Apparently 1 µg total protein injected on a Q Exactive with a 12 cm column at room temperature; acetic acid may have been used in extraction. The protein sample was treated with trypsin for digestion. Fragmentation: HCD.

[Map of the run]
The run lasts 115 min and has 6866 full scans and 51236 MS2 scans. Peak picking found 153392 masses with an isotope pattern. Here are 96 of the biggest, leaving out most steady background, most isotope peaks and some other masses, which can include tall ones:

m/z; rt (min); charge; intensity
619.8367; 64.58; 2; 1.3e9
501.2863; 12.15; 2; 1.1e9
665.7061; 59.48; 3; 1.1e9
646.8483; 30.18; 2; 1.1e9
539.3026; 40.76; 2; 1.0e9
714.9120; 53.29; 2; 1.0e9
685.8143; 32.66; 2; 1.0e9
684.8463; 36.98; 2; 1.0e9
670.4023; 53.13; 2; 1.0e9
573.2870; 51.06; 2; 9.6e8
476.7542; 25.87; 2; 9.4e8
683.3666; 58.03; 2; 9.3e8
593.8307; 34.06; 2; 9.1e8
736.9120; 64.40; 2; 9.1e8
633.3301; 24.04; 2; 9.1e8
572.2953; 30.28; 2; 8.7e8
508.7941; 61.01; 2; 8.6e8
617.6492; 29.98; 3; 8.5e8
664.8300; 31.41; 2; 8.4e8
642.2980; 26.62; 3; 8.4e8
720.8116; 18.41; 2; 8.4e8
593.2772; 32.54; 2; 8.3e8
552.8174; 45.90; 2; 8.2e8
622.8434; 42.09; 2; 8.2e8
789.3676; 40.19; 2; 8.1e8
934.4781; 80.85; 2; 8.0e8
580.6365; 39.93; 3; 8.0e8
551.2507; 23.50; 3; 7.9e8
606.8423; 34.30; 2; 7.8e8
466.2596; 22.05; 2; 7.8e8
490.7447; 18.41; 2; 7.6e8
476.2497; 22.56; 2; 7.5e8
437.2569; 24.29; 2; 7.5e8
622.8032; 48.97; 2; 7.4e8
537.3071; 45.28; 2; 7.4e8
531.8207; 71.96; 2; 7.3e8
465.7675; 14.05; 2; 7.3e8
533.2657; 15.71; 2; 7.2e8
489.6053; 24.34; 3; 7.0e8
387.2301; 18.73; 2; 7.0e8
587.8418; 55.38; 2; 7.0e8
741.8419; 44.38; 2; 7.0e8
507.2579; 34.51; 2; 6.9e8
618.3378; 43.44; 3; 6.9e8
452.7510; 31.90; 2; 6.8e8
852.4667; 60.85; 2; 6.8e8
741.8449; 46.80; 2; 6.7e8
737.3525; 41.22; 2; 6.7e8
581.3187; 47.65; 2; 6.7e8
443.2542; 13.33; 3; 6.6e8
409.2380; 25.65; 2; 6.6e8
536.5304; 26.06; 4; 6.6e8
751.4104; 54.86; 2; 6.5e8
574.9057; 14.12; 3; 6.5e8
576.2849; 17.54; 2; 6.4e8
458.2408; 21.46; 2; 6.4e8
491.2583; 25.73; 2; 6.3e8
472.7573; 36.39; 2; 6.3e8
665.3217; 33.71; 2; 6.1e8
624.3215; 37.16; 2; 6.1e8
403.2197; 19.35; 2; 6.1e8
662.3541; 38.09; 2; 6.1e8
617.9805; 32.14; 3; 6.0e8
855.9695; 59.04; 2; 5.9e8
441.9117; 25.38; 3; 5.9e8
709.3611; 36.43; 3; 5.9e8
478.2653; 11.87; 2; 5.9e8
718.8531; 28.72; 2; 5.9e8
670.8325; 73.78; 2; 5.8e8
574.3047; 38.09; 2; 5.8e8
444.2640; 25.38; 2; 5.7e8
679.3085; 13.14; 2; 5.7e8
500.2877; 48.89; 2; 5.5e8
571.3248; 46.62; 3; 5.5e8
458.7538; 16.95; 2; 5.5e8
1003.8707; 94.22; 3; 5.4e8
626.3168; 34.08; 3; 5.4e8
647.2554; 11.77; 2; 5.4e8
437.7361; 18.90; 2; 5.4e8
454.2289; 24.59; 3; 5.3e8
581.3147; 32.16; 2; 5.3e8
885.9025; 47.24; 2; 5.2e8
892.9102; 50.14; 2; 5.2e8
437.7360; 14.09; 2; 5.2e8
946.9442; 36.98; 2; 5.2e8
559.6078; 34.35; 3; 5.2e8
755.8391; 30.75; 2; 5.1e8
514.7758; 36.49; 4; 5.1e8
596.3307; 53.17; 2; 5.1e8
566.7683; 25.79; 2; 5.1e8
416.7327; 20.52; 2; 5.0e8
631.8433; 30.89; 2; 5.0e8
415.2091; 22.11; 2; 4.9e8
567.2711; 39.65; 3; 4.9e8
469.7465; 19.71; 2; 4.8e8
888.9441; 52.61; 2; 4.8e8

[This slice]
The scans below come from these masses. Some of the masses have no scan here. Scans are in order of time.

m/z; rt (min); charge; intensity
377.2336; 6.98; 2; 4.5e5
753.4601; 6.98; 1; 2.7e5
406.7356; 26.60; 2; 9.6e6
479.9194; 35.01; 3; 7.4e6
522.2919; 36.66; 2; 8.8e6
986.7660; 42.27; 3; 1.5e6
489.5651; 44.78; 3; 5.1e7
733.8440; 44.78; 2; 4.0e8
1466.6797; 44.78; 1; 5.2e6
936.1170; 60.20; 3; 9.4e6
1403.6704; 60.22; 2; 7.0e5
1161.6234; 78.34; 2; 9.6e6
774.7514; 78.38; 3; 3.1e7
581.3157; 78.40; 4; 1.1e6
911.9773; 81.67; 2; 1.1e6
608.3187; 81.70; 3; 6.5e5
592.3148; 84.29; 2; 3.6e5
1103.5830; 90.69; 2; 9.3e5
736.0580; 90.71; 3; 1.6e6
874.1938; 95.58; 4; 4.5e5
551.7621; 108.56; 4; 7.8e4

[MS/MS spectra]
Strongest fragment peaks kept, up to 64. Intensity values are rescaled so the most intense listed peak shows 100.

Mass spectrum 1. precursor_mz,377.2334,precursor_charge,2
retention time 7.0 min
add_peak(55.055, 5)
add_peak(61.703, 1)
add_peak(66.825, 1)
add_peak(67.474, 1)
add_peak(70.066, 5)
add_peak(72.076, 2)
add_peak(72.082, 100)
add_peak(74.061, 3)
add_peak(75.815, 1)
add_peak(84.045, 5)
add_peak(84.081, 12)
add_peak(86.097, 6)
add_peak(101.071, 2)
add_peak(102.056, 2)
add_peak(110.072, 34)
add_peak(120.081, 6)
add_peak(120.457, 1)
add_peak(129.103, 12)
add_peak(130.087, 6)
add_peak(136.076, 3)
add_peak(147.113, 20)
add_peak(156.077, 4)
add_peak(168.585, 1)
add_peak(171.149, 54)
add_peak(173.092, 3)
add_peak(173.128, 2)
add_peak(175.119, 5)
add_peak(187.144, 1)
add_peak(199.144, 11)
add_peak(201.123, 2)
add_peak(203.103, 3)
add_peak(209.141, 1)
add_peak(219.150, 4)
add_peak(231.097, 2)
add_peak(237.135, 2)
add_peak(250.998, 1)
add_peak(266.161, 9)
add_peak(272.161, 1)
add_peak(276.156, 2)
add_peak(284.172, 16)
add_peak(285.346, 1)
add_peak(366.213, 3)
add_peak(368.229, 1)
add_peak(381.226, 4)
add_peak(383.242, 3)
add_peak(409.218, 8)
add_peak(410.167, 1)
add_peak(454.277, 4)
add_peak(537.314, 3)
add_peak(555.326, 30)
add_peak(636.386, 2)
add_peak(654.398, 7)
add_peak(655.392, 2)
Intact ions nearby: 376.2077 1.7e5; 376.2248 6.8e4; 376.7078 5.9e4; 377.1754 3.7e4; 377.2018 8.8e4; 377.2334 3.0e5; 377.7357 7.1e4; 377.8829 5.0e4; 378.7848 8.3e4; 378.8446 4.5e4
Peaks accounted for: 147.113 (y1), 284.172 (y2), 383.242 (y3), 454.277 (y4), 555.326 (y5), 654.398 (y6), 199.144 (b2), 129.103 (y1-H2O), 130.087 (y1-NH3), 266.161 (y2-H2O), 366.213 (y3-NH3), 537.314 (y5-H2O), 636.386 (y6-H2O), 171.149 (a2), 368.229 (p-H2O(2+)), 173.092 (int. TA), 173.128 (int. VT-CO), 201.123 (int. VT), 209.141 (int. VH-CO), 237.135 (int. VH), 272.161 (int. VTA), 409.218 (int. TAVH), 72.082 (immonium V), 74.061 (immonium T), 84.081 (immonium K-NH3), 110.072 (immonium H)
Best match: VVTAVHK
How sure: strong, 90%
Competing matches: n/a

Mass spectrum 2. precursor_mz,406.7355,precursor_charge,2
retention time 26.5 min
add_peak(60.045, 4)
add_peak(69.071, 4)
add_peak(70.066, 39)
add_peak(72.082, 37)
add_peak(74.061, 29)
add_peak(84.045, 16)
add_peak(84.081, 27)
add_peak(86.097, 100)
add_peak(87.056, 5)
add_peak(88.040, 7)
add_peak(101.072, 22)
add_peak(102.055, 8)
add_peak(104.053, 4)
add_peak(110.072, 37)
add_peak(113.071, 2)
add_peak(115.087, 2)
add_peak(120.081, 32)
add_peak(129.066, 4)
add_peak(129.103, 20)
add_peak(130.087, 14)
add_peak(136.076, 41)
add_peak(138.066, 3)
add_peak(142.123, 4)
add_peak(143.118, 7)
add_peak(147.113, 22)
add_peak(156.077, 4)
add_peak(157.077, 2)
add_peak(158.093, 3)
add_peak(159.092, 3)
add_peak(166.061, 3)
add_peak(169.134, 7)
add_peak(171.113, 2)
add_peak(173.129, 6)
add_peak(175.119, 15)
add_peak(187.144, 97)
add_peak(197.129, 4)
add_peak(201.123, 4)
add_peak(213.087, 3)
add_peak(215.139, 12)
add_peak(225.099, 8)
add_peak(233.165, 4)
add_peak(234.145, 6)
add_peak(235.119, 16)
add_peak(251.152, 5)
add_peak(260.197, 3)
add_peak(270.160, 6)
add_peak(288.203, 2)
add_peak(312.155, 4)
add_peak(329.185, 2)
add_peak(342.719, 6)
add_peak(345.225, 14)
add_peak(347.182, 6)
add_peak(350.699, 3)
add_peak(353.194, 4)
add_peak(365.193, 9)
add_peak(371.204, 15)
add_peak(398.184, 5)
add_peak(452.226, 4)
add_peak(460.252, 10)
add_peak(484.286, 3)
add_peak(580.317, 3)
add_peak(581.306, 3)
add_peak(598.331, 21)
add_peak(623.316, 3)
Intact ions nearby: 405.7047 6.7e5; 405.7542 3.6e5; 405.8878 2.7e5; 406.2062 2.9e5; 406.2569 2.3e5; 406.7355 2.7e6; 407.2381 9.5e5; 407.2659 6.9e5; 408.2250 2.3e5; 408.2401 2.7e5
Peaks accounted for: 147.113 (y1), 234.145 (y2), 371.204 (y3), 484.286 (y4), 598.331 (y5), 215.139 (b2), 329.185 (b3), 129.103 (y1-H2O), 130.087 (y1-NH3), 353.194 (y3-H2O), 580.317 (y5-H2O), 581.306 (y5-NH3), 197.129 (b2-H2O), 312.155 (b3-NH3), 74.061 (a1), 187.144 (a2), 225.099 (int. HS), 251.152 (int. LH), 365.193 (int. NLH), 452.226 (int. NLHS), 60.045 (immonium S), 84.081 (immonium K-NH3), 86.097 (immonium L/I), 87.056 (immonium N), 110.072 (immonium H)
Best match: TINLHSK
How sure: very strong, 98%
Competing matches: n/a

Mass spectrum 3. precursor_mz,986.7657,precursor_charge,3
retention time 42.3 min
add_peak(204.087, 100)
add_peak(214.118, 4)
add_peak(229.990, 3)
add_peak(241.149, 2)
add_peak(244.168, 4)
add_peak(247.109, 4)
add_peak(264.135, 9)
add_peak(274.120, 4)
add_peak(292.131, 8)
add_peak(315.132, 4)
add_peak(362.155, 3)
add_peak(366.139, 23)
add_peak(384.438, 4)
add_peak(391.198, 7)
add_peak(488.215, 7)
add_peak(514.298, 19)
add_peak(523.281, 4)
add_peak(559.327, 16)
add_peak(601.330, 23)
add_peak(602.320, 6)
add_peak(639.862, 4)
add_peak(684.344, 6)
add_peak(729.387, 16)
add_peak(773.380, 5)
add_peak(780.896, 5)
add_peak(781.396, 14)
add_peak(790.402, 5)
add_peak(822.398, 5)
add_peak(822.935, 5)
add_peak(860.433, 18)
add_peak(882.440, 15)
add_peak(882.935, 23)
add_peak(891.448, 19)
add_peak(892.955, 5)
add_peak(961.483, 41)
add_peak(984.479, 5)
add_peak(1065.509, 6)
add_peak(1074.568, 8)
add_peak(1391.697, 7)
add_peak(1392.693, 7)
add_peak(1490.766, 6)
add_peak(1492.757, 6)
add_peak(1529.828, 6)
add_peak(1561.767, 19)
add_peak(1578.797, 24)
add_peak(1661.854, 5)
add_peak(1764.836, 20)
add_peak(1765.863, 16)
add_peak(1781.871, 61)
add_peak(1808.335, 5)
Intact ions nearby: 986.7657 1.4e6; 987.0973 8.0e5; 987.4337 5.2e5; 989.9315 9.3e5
Peaks accounted for: 514.298 (y4), 601.330 (y5), 729.387 (y6), 860.433 (y7), 961.483 (y8), 1074.568 (y9), 292.131 (b2), 391.198 (b3), 1065.509 (b9), 274.120 (b2-H2O), 488.215 (b4-NH3), 264.135 (a2), 204.087 (ox HexNAc), 366.139 (ox HexHexNAc), 891.448 (Y1(2+)), 1578.797 (Y0), 1781.871 (Y1), 214.118 (int. VN)
Best match: QYVN[+1378.4757]ITMQSPIER as its M+1 isotope
How sure: strong, 90%
Competing matches: n/a

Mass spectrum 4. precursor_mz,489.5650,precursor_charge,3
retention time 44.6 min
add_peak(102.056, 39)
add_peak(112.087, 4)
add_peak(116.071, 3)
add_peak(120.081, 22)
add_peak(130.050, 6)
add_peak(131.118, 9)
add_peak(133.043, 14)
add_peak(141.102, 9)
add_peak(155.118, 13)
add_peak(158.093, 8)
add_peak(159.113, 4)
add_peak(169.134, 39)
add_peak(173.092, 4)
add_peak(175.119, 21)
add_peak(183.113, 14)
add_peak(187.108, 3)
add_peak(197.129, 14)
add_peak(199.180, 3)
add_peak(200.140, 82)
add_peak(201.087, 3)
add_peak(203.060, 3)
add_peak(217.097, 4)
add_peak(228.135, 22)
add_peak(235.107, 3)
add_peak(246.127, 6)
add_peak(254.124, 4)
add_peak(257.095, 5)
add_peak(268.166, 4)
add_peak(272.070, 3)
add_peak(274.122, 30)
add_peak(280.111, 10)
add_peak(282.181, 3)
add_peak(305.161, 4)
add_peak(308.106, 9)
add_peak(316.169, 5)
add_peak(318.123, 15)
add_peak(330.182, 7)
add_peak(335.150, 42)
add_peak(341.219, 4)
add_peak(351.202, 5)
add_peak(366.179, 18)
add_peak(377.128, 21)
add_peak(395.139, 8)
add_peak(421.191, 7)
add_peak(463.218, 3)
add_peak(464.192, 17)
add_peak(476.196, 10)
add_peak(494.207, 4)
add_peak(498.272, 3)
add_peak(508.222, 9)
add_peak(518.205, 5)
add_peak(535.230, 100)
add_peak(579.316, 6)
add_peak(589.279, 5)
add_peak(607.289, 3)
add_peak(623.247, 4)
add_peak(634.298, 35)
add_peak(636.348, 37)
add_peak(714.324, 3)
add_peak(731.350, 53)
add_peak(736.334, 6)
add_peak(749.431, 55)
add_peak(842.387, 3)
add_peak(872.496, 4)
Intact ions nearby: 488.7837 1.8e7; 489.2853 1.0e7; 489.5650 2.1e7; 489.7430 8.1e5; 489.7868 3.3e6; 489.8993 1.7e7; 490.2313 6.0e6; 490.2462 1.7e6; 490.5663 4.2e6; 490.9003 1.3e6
Peaks accounted for: 175.119 (y1), 335.150 (y2), 464.192 (y3), 535.230 (y4), 634.298 (y5), 731.350 (y6), 366.179 (y6(2+)), 274.122 (b2), 421.191 (b3), 508.222 (b4), 607.289 (b5), 736.334 (b6), 158.093 (y1-NH3), 318.123 (y2-NH3), 518.205 (y4-NH3), 714.324 (y6-NH3), 842.387 (y7-H2O), 589.279 (b5-H2O), 246.127 (a2), 159.113 (int. SV-CO), 169.134 (int. PV-CO), 173.092 (int. AE-CO), 187.108 (int. SV), 197.129 (int. PV), 201.087 (int. AE), 217.097 (int. FS-H2O), 235.107 (int. FS), 268.166 (int. PVA), 280.111 (int. C[+57.0215]F-CO), 308.106 (int. C[+57.0215]F), 377.128 (int. C[+57.0215]FS-H2O), 395.139 (int. C[+57.0215]FS), 463.218 (int. FSVE), 494.207 (int. C[+57.0215]FSV), 102.056 (immonium E), 112.087 (immonium R-NH3), 120.081 (immonium F), 133.043 (immonium C(cam))
Best match: IC[+57.0215]FSVEPVAEC[+57.0215]R
How sure: very strong, 99%
Competing matches: n/a

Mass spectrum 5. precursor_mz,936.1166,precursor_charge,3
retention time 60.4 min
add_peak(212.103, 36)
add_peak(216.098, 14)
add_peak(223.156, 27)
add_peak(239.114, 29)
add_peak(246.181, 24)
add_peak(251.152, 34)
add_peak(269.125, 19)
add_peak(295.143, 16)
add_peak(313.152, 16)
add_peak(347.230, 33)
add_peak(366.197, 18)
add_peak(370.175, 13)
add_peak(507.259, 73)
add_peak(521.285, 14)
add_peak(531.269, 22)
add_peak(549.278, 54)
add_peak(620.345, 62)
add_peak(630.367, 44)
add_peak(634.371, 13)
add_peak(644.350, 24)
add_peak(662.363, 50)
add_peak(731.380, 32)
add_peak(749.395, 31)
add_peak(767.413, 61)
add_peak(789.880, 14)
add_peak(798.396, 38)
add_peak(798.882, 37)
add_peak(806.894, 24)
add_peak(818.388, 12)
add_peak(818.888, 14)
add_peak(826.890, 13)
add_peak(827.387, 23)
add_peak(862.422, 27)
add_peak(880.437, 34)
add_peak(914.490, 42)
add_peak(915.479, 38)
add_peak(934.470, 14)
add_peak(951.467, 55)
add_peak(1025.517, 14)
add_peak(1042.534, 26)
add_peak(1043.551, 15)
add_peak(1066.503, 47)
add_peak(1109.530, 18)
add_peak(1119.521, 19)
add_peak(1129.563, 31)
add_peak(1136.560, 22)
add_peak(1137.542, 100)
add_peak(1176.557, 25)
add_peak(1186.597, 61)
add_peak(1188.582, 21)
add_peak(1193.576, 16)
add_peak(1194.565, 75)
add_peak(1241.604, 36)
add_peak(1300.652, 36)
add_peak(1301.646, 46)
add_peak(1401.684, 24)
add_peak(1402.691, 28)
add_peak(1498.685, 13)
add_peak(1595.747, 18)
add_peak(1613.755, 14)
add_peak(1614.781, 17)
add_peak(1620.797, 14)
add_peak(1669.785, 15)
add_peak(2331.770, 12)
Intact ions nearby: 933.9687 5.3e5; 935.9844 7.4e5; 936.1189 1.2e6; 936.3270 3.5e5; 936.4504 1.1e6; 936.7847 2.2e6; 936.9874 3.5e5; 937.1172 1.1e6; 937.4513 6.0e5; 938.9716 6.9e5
Peaks accounted for: 246.181 (y2), 347.230 (y3), 507.259 (y4), 620.345 (y5), 767.413 (y6), 914.490 (y7), 1042.534 (y8), 1129.563 (y9), 1186.597 (y10), 1300.652 (y11), 1401.684 (y12), 806.894 (y14(2+)), 1669.785 (y15), 239.114 (b2), 549.278 (b6), 662.363 (b7), 749.395 (b8), 880.437 (b9), 951.467 (b10), 1066.503 (b11), 1137.542 (b12), 1194.565 (b13), 1025.517 (y8-NH3), 1498.685 (y13-NH3), 1595.747 (y14-NH3), 826.890 (y15-NH3(2+)), 531.269 (b6-H2O), 644.350 (b7-H2O), 731.380 (b8-H2O), 366.197 (b8-H2O(2+)), 862.422 (b9-H2O), 1119.521 (b12-H2O), 1176.557 (b13-H2O), 521.285 (a6), 634.371 (a7), 212.103 (int. PN), 216.098 (int. NT), 269.125 (int. GPN), 295.143 (int. FF), 313.152 (int. PNT), 370.175 (int. GPNT), 827.387 (y15-NH3(2+) iso1), 1301.646 (y11 iso1), 1402.691 (y12 iso1)
Best match: HTGPGVLSMAN[+0.9840]AGPNTNGSQFFLC[+57.0215]TVK
How sure: very strong, 99%
Competing matches: n/a

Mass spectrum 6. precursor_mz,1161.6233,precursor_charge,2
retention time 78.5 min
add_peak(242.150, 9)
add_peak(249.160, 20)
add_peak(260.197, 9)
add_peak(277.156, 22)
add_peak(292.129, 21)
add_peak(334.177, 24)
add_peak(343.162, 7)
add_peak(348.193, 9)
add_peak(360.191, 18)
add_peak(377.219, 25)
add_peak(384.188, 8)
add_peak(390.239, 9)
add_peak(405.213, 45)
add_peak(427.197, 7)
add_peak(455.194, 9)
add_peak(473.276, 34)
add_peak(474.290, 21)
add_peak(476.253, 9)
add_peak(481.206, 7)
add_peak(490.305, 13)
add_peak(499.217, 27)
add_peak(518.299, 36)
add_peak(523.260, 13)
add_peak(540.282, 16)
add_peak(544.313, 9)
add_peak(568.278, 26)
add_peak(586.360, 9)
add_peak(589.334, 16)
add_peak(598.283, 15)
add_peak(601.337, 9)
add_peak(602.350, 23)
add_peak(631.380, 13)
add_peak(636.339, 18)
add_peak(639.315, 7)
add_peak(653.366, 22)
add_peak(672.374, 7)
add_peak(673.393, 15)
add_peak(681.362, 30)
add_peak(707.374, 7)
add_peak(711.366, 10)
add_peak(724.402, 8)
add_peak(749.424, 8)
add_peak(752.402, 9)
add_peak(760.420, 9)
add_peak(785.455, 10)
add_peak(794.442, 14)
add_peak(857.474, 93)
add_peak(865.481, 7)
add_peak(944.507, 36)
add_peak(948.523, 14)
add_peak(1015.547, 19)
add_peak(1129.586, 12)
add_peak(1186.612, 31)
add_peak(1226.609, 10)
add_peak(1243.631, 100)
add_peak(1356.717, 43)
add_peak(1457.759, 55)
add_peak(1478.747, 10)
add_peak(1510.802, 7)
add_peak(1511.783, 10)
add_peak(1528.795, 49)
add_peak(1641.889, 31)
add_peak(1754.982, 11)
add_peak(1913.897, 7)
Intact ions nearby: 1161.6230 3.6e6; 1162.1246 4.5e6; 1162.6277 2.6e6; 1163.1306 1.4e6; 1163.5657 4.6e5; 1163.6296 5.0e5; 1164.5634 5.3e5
Peaks accounted for: 260.197 (y2), 474.290 (y4), 602.350 (y5), 673.393 (y6), 760.420 (y7), 857.474 (y8), 944.507 (y9), 1015.547 (y10), 1129.586 (y11), 1186.612 (y12), 1243.631 (y13), 1356.717 (y14), 1457.759 (y15), 1528.795 (y16), 1641.889 (y17), 1754.982 (y18), 277.156 (b2), 334.177 (b3), 405.213 (b4), 568.278 (b5), 681.362 (b6), 794.442 (b7), 865.481 (b8), 1226.609 (y13-NH3), 1510.802 (y16-H2O), 1511.783 (y16-NH3), 948.523 (b9-H2O), 249.160 (a2), 377.219 (a4), 540.282 (a5), 653.366 (a6), 242.150 (int. LGA), 292.129 (int. GAY), 343.162 (int. QDV), 348.193 (int. AYL), 384.188 (int. PSAQ), 390.239 (int. YLL), 499.217 (int. PSAQD), 598.283 (int. PSAQDV)
Best match: YLGAYLLATLGGNASPSAQDVLK
How sure: very strong, 99%
Competing matches: n/a

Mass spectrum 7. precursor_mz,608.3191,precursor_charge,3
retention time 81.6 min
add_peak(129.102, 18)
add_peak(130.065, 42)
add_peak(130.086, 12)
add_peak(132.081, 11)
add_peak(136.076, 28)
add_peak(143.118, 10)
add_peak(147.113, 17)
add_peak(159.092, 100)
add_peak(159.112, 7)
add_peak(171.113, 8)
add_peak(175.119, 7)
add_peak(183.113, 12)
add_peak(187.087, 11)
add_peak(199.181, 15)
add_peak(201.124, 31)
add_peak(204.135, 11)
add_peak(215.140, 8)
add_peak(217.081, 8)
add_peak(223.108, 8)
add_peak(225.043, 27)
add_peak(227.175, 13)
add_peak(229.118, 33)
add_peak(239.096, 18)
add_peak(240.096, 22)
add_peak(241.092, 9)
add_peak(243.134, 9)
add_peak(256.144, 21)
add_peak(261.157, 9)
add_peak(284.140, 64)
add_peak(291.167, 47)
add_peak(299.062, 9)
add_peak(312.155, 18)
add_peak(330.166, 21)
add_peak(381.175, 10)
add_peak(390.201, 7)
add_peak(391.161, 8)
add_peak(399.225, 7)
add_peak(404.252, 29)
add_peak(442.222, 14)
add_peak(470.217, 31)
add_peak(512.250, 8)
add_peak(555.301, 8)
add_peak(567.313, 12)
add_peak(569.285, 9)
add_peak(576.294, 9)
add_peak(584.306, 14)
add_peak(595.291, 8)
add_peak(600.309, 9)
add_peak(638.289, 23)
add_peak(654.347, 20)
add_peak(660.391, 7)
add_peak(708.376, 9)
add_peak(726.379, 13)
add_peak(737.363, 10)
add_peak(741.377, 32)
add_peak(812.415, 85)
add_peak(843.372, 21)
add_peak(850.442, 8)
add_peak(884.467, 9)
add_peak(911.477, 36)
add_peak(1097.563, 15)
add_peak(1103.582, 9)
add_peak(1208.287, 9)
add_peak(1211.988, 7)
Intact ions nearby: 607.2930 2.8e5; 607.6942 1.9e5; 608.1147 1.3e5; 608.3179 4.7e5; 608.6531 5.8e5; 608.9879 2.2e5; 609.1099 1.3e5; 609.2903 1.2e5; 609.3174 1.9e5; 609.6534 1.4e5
Peaks accounted for: 147.113 (y1), 204.135 (y2), 291.167 (y3), 404.252 (y4), 567.313 (y5), 654.347 (y6), 741.377 (y7), 812.415 (y8), 911.477 (y9), 1097.563 (y10), 229.118 (b2), 330.166 (b3), 726.379 (b6), 129.102 (y1-H2O), 130.086 (y1-NH3), 312.155 (b3-H2O), 708.376 (b6-H2O), 201.124 (a2), 143.118 (int. VA-CO), 171.113 (int. VA), 215.140 (int. TL), 217.081 (int. DT), 256.144 (int. PW-CO), 284.140 (int. PW), 470.217 (int. PWW), 569.285 (int. PWWV), 136.076 (immonium Y), 159.092 (immonium W)
Best match: LDTLPWWVASSYLSGK
How sure: very strong, 99%
Competing matches: n/a

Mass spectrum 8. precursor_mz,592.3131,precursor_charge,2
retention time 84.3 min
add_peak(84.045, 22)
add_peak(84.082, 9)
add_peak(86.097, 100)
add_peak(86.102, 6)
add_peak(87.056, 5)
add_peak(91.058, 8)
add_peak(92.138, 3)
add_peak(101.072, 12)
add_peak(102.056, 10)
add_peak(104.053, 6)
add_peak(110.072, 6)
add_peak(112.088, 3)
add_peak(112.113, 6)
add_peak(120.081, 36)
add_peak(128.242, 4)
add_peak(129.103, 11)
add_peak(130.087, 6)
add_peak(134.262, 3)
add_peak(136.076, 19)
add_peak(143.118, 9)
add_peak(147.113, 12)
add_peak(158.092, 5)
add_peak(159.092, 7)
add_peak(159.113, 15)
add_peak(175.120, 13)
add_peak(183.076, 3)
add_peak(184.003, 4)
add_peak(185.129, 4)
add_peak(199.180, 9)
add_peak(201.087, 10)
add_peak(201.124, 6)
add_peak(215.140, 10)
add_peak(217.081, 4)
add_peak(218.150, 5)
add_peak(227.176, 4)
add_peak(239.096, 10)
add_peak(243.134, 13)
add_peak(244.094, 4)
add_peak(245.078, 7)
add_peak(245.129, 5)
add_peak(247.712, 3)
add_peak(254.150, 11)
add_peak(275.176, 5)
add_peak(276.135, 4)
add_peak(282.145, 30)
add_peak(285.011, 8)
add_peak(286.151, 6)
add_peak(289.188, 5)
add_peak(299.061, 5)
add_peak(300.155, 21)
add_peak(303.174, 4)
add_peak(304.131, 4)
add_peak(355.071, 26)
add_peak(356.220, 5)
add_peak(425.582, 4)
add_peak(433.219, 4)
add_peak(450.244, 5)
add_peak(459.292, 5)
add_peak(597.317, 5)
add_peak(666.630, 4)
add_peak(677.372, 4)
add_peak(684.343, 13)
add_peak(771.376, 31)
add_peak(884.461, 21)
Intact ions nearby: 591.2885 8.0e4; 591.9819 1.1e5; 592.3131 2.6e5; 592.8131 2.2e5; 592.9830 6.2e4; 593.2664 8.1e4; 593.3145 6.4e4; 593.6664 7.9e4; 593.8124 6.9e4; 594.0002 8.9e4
Peaks accounted for: 175.120 (y1), 303.174 (y2), 450.244 (y3), 597.317 (y4), 684.343 (y5), 771.376 (y6), 884.461 (y7), 201.087 (b2), 300.155 (b3), 158.092 (y1-NH3), 286.151 (y2-NH3), 433.219 (y3-NH3), 183.076 (b2-H2O), 282.145 (b3-H2O), 201.124 (int. LS), 276.135 (int. FQ), 84.045 (immonium Q-NH3), 86.097 (immonium L/I), 101.072 (immonium Q), 112.088 (immonium R-NH3), 120.081 (immonium F)
Best match: [+42.0106]-ASVLSSFFQR
How sure: very strong, 99%
Competing matches: n/a

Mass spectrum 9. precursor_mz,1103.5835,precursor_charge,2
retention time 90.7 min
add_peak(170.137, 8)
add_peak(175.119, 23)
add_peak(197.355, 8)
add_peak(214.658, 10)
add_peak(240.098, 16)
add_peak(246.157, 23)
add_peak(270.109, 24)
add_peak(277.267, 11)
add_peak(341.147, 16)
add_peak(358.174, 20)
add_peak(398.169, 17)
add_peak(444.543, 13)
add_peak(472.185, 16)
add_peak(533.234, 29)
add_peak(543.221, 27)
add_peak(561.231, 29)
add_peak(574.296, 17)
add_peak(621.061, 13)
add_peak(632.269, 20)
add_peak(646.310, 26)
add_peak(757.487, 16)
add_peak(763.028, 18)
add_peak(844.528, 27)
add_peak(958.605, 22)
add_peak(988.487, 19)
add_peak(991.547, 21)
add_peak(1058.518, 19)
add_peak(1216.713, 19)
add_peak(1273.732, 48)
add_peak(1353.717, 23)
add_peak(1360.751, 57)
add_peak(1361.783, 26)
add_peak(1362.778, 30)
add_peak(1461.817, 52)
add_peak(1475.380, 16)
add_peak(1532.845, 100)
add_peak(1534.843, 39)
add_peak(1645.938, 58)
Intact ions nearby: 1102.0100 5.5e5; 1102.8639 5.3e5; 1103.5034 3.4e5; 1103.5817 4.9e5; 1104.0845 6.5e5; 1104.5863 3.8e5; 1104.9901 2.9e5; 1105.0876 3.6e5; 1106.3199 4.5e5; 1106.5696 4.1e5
Peaks accounted for: 175.119 (y1), 757.487 (y7), 844.528 (y8), 1216.713 (y11), 1273.732 (y12), 1360.751 (y13), 1461.817 (y14), 1532.845 (y15), 1645.938 (y16), 270.109 (b3), 341.147 (b4), 398.169 (b5), 561.231 (b6), 543.221 (b6-H2O), 533.234 (a6)
Best match: GPDAGYIATSGC[+57.0215]VLSAALTLIR
How sure: very strong, 99%
Competing matches: n/a

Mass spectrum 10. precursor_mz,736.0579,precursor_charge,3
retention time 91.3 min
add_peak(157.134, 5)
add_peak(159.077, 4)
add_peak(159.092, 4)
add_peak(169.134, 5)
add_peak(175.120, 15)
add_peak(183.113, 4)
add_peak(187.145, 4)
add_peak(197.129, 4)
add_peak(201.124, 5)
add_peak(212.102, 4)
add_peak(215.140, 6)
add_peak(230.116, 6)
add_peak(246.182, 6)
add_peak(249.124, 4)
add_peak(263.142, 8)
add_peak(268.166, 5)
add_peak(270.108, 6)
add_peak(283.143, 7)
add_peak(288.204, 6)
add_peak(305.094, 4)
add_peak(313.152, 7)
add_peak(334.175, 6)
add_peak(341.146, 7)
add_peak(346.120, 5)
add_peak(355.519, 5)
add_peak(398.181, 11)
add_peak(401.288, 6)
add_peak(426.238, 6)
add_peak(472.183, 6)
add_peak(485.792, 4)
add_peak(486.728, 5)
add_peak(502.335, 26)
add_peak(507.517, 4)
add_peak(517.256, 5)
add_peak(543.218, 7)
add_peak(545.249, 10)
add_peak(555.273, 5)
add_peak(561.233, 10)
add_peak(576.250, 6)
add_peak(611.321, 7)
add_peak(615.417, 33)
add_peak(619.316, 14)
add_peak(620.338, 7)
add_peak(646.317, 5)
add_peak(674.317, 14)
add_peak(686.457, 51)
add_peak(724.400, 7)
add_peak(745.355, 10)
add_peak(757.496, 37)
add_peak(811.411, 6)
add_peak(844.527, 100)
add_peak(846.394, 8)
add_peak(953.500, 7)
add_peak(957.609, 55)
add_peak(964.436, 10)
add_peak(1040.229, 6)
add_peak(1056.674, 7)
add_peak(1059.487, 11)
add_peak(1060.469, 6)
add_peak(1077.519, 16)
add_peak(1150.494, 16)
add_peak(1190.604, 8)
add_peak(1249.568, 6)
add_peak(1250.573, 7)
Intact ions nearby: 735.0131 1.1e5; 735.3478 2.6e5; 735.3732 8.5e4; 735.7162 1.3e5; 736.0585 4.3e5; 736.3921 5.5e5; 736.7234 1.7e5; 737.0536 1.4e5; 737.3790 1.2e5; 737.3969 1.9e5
The same neutral mass as scan 9, in a different charge state. The peaks in common include that scan's b3, b4, b6, y1, y7 and y8.
Peaks accounted for: 175.120 (y1), 288.204 (y2), 401.288 (y3), 502.335 (y4), 615.417 (y5), 686.457 (y6), 757.496 (y7), 844.527 (y8), 957.609 (y9), 1056.674 (y10), 270.108 (b3), 341.146 (b4), 561.233 (b6), 674.317 (b7), 745.355 (b8), 846.394 (b9), 1150.494 (b12), 1249.568 (b13), 543.218 (b6-H2O), 313.152 (a4), 646.317 (a7), 159.077 (int. SA), 183.113 (int. LS-H2O), 187.145 (int. LT-CO), 197.129 (int. LT-H2O), 201.124 (int. LS), 212.102 (int. SAA-H2O), 215.140 (int. LT), 230.116 (int. SAA), 305.094 (int. SGC[+57.0215]), 334.175 (int. GYI), 1250.573 (b13 iso1)
Best match: GPDAGYIATSGC[+57.0215]VLSAALTLIR
How sure: very strong, 99%
Competing matches: n/a

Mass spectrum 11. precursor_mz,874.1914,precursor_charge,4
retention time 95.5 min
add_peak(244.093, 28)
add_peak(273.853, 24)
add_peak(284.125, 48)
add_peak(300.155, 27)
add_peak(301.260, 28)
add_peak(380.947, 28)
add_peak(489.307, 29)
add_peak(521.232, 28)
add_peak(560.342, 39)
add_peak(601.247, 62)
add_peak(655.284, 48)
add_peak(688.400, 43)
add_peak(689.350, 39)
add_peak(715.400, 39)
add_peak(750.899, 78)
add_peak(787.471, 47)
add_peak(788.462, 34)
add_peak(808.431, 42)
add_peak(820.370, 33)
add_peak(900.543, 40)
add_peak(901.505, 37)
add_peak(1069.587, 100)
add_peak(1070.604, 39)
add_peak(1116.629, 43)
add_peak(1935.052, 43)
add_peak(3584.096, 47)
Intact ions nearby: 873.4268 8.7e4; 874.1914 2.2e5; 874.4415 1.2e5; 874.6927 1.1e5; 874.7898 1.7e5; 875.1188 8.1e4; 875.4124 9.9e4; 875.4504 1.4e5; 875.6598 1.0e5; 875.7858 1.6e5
Peaks accounted for: 489.307 (y5), 560.342 (y6), 688.400 (y7), 787.471 (y8), 1116.629 (y11), 750.899 (y15(2+)), 284.125 (int. PAD), 300.155 (int. LAD), 601.247 (int. PADTTD)
Best match: STPEQGFNVTLEYNLADLPADTTDLVQAASALK as its M+1 isotope
How sure: very weak, 35%
Competing matches: STPEQ[+0.9840]GFNVTLEYNLADLPADTTDLVQAASALK (very weak, 15%); STPEQGFNVTLEYN[+0.9840]LADLPADTTDLVQAASALK (very weak, 5%)

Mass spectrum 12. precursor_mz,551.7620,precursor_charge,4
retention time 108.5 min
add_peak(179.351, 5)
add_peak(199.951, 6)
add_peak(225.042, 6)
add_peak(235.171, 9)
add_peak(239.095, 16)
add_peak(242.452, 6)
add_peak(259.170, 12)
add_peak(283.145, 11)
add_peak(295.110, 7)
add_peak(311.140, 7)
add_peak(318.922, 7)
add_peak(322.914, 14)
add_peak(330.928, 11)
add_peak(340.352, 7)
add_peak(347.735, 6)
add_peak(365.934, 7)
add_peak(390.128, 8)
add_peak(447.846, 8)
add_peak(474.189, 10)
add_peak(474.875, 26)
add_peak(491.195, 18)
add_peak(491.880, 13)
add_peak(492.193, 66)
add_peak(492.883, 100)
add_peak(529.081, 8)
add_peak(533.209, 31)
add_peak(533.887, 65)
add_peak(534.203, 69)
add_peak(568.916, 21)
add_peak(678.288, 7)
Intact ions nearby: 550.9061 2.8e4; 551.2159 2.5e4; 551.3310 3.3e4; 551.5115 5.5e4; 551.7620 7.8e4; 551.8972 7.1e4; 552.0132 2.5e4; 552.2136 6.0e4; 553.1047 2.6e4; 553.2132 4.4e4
Peaks accounted for: none made
Best match: none found

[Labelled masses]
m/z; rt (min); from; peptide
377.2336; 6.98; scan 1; VVTAVHK
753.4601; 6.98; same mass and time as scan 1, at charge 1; VVTAVHK
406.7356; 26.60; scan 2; TINLHSK
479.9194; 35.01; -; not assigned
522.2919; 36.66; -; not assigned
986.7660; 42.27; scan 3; QYVN[+1378.4757]ITMQSPIER as its M+1 isotope
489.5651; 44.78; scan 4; IC[+57.0215]FSVEPVAEC[+57.0215]R
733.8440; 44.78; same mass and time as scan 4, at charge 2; IC[+57.0215]FSVEPVAEC[+57.0215]R
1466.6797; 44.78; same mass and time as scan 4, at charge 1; IC[+57.0215]FSVEPVAEC[+57.0215]R
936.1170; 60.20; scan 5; HTGPGVLSMAN[+0.9840]AGPNTNGSQFFLC[+57.0215]TVK
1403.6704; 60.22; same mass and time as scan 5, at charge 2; HTGPGVLSMAN[+0.9840]AGPNTNGSQFFLC[+57.0215]TVK
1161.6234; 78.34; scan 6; YLGAYLLATLGGNASPSAQDVLK
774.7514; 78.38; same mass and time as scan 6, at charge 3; YLGAYLLATLGGNASPSAQDVLK
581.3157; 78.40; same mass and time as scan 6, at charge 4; YLGAYLLATLGGNASPSAQDVLK
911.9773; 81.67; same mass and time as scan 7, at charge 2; LDTLPWWVASSYLSGK
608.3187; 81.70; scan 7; LDTLPWWVASSYLSGK
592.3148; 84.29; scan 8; [+42.0106]-ASVLSSFFQR
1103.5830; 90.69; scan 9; GPDAGYIATSGC[+57.0215]VLSAALTLIR
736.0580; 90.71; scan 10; GPDAGYIATSGC[+57.0215]VLSAALTLIR
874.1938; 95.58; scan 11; STPEQGFNVTLEYNLADLPADTTDLVQAASALK as its M+1 isotope (only a guess)
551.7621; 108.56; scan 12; not assigned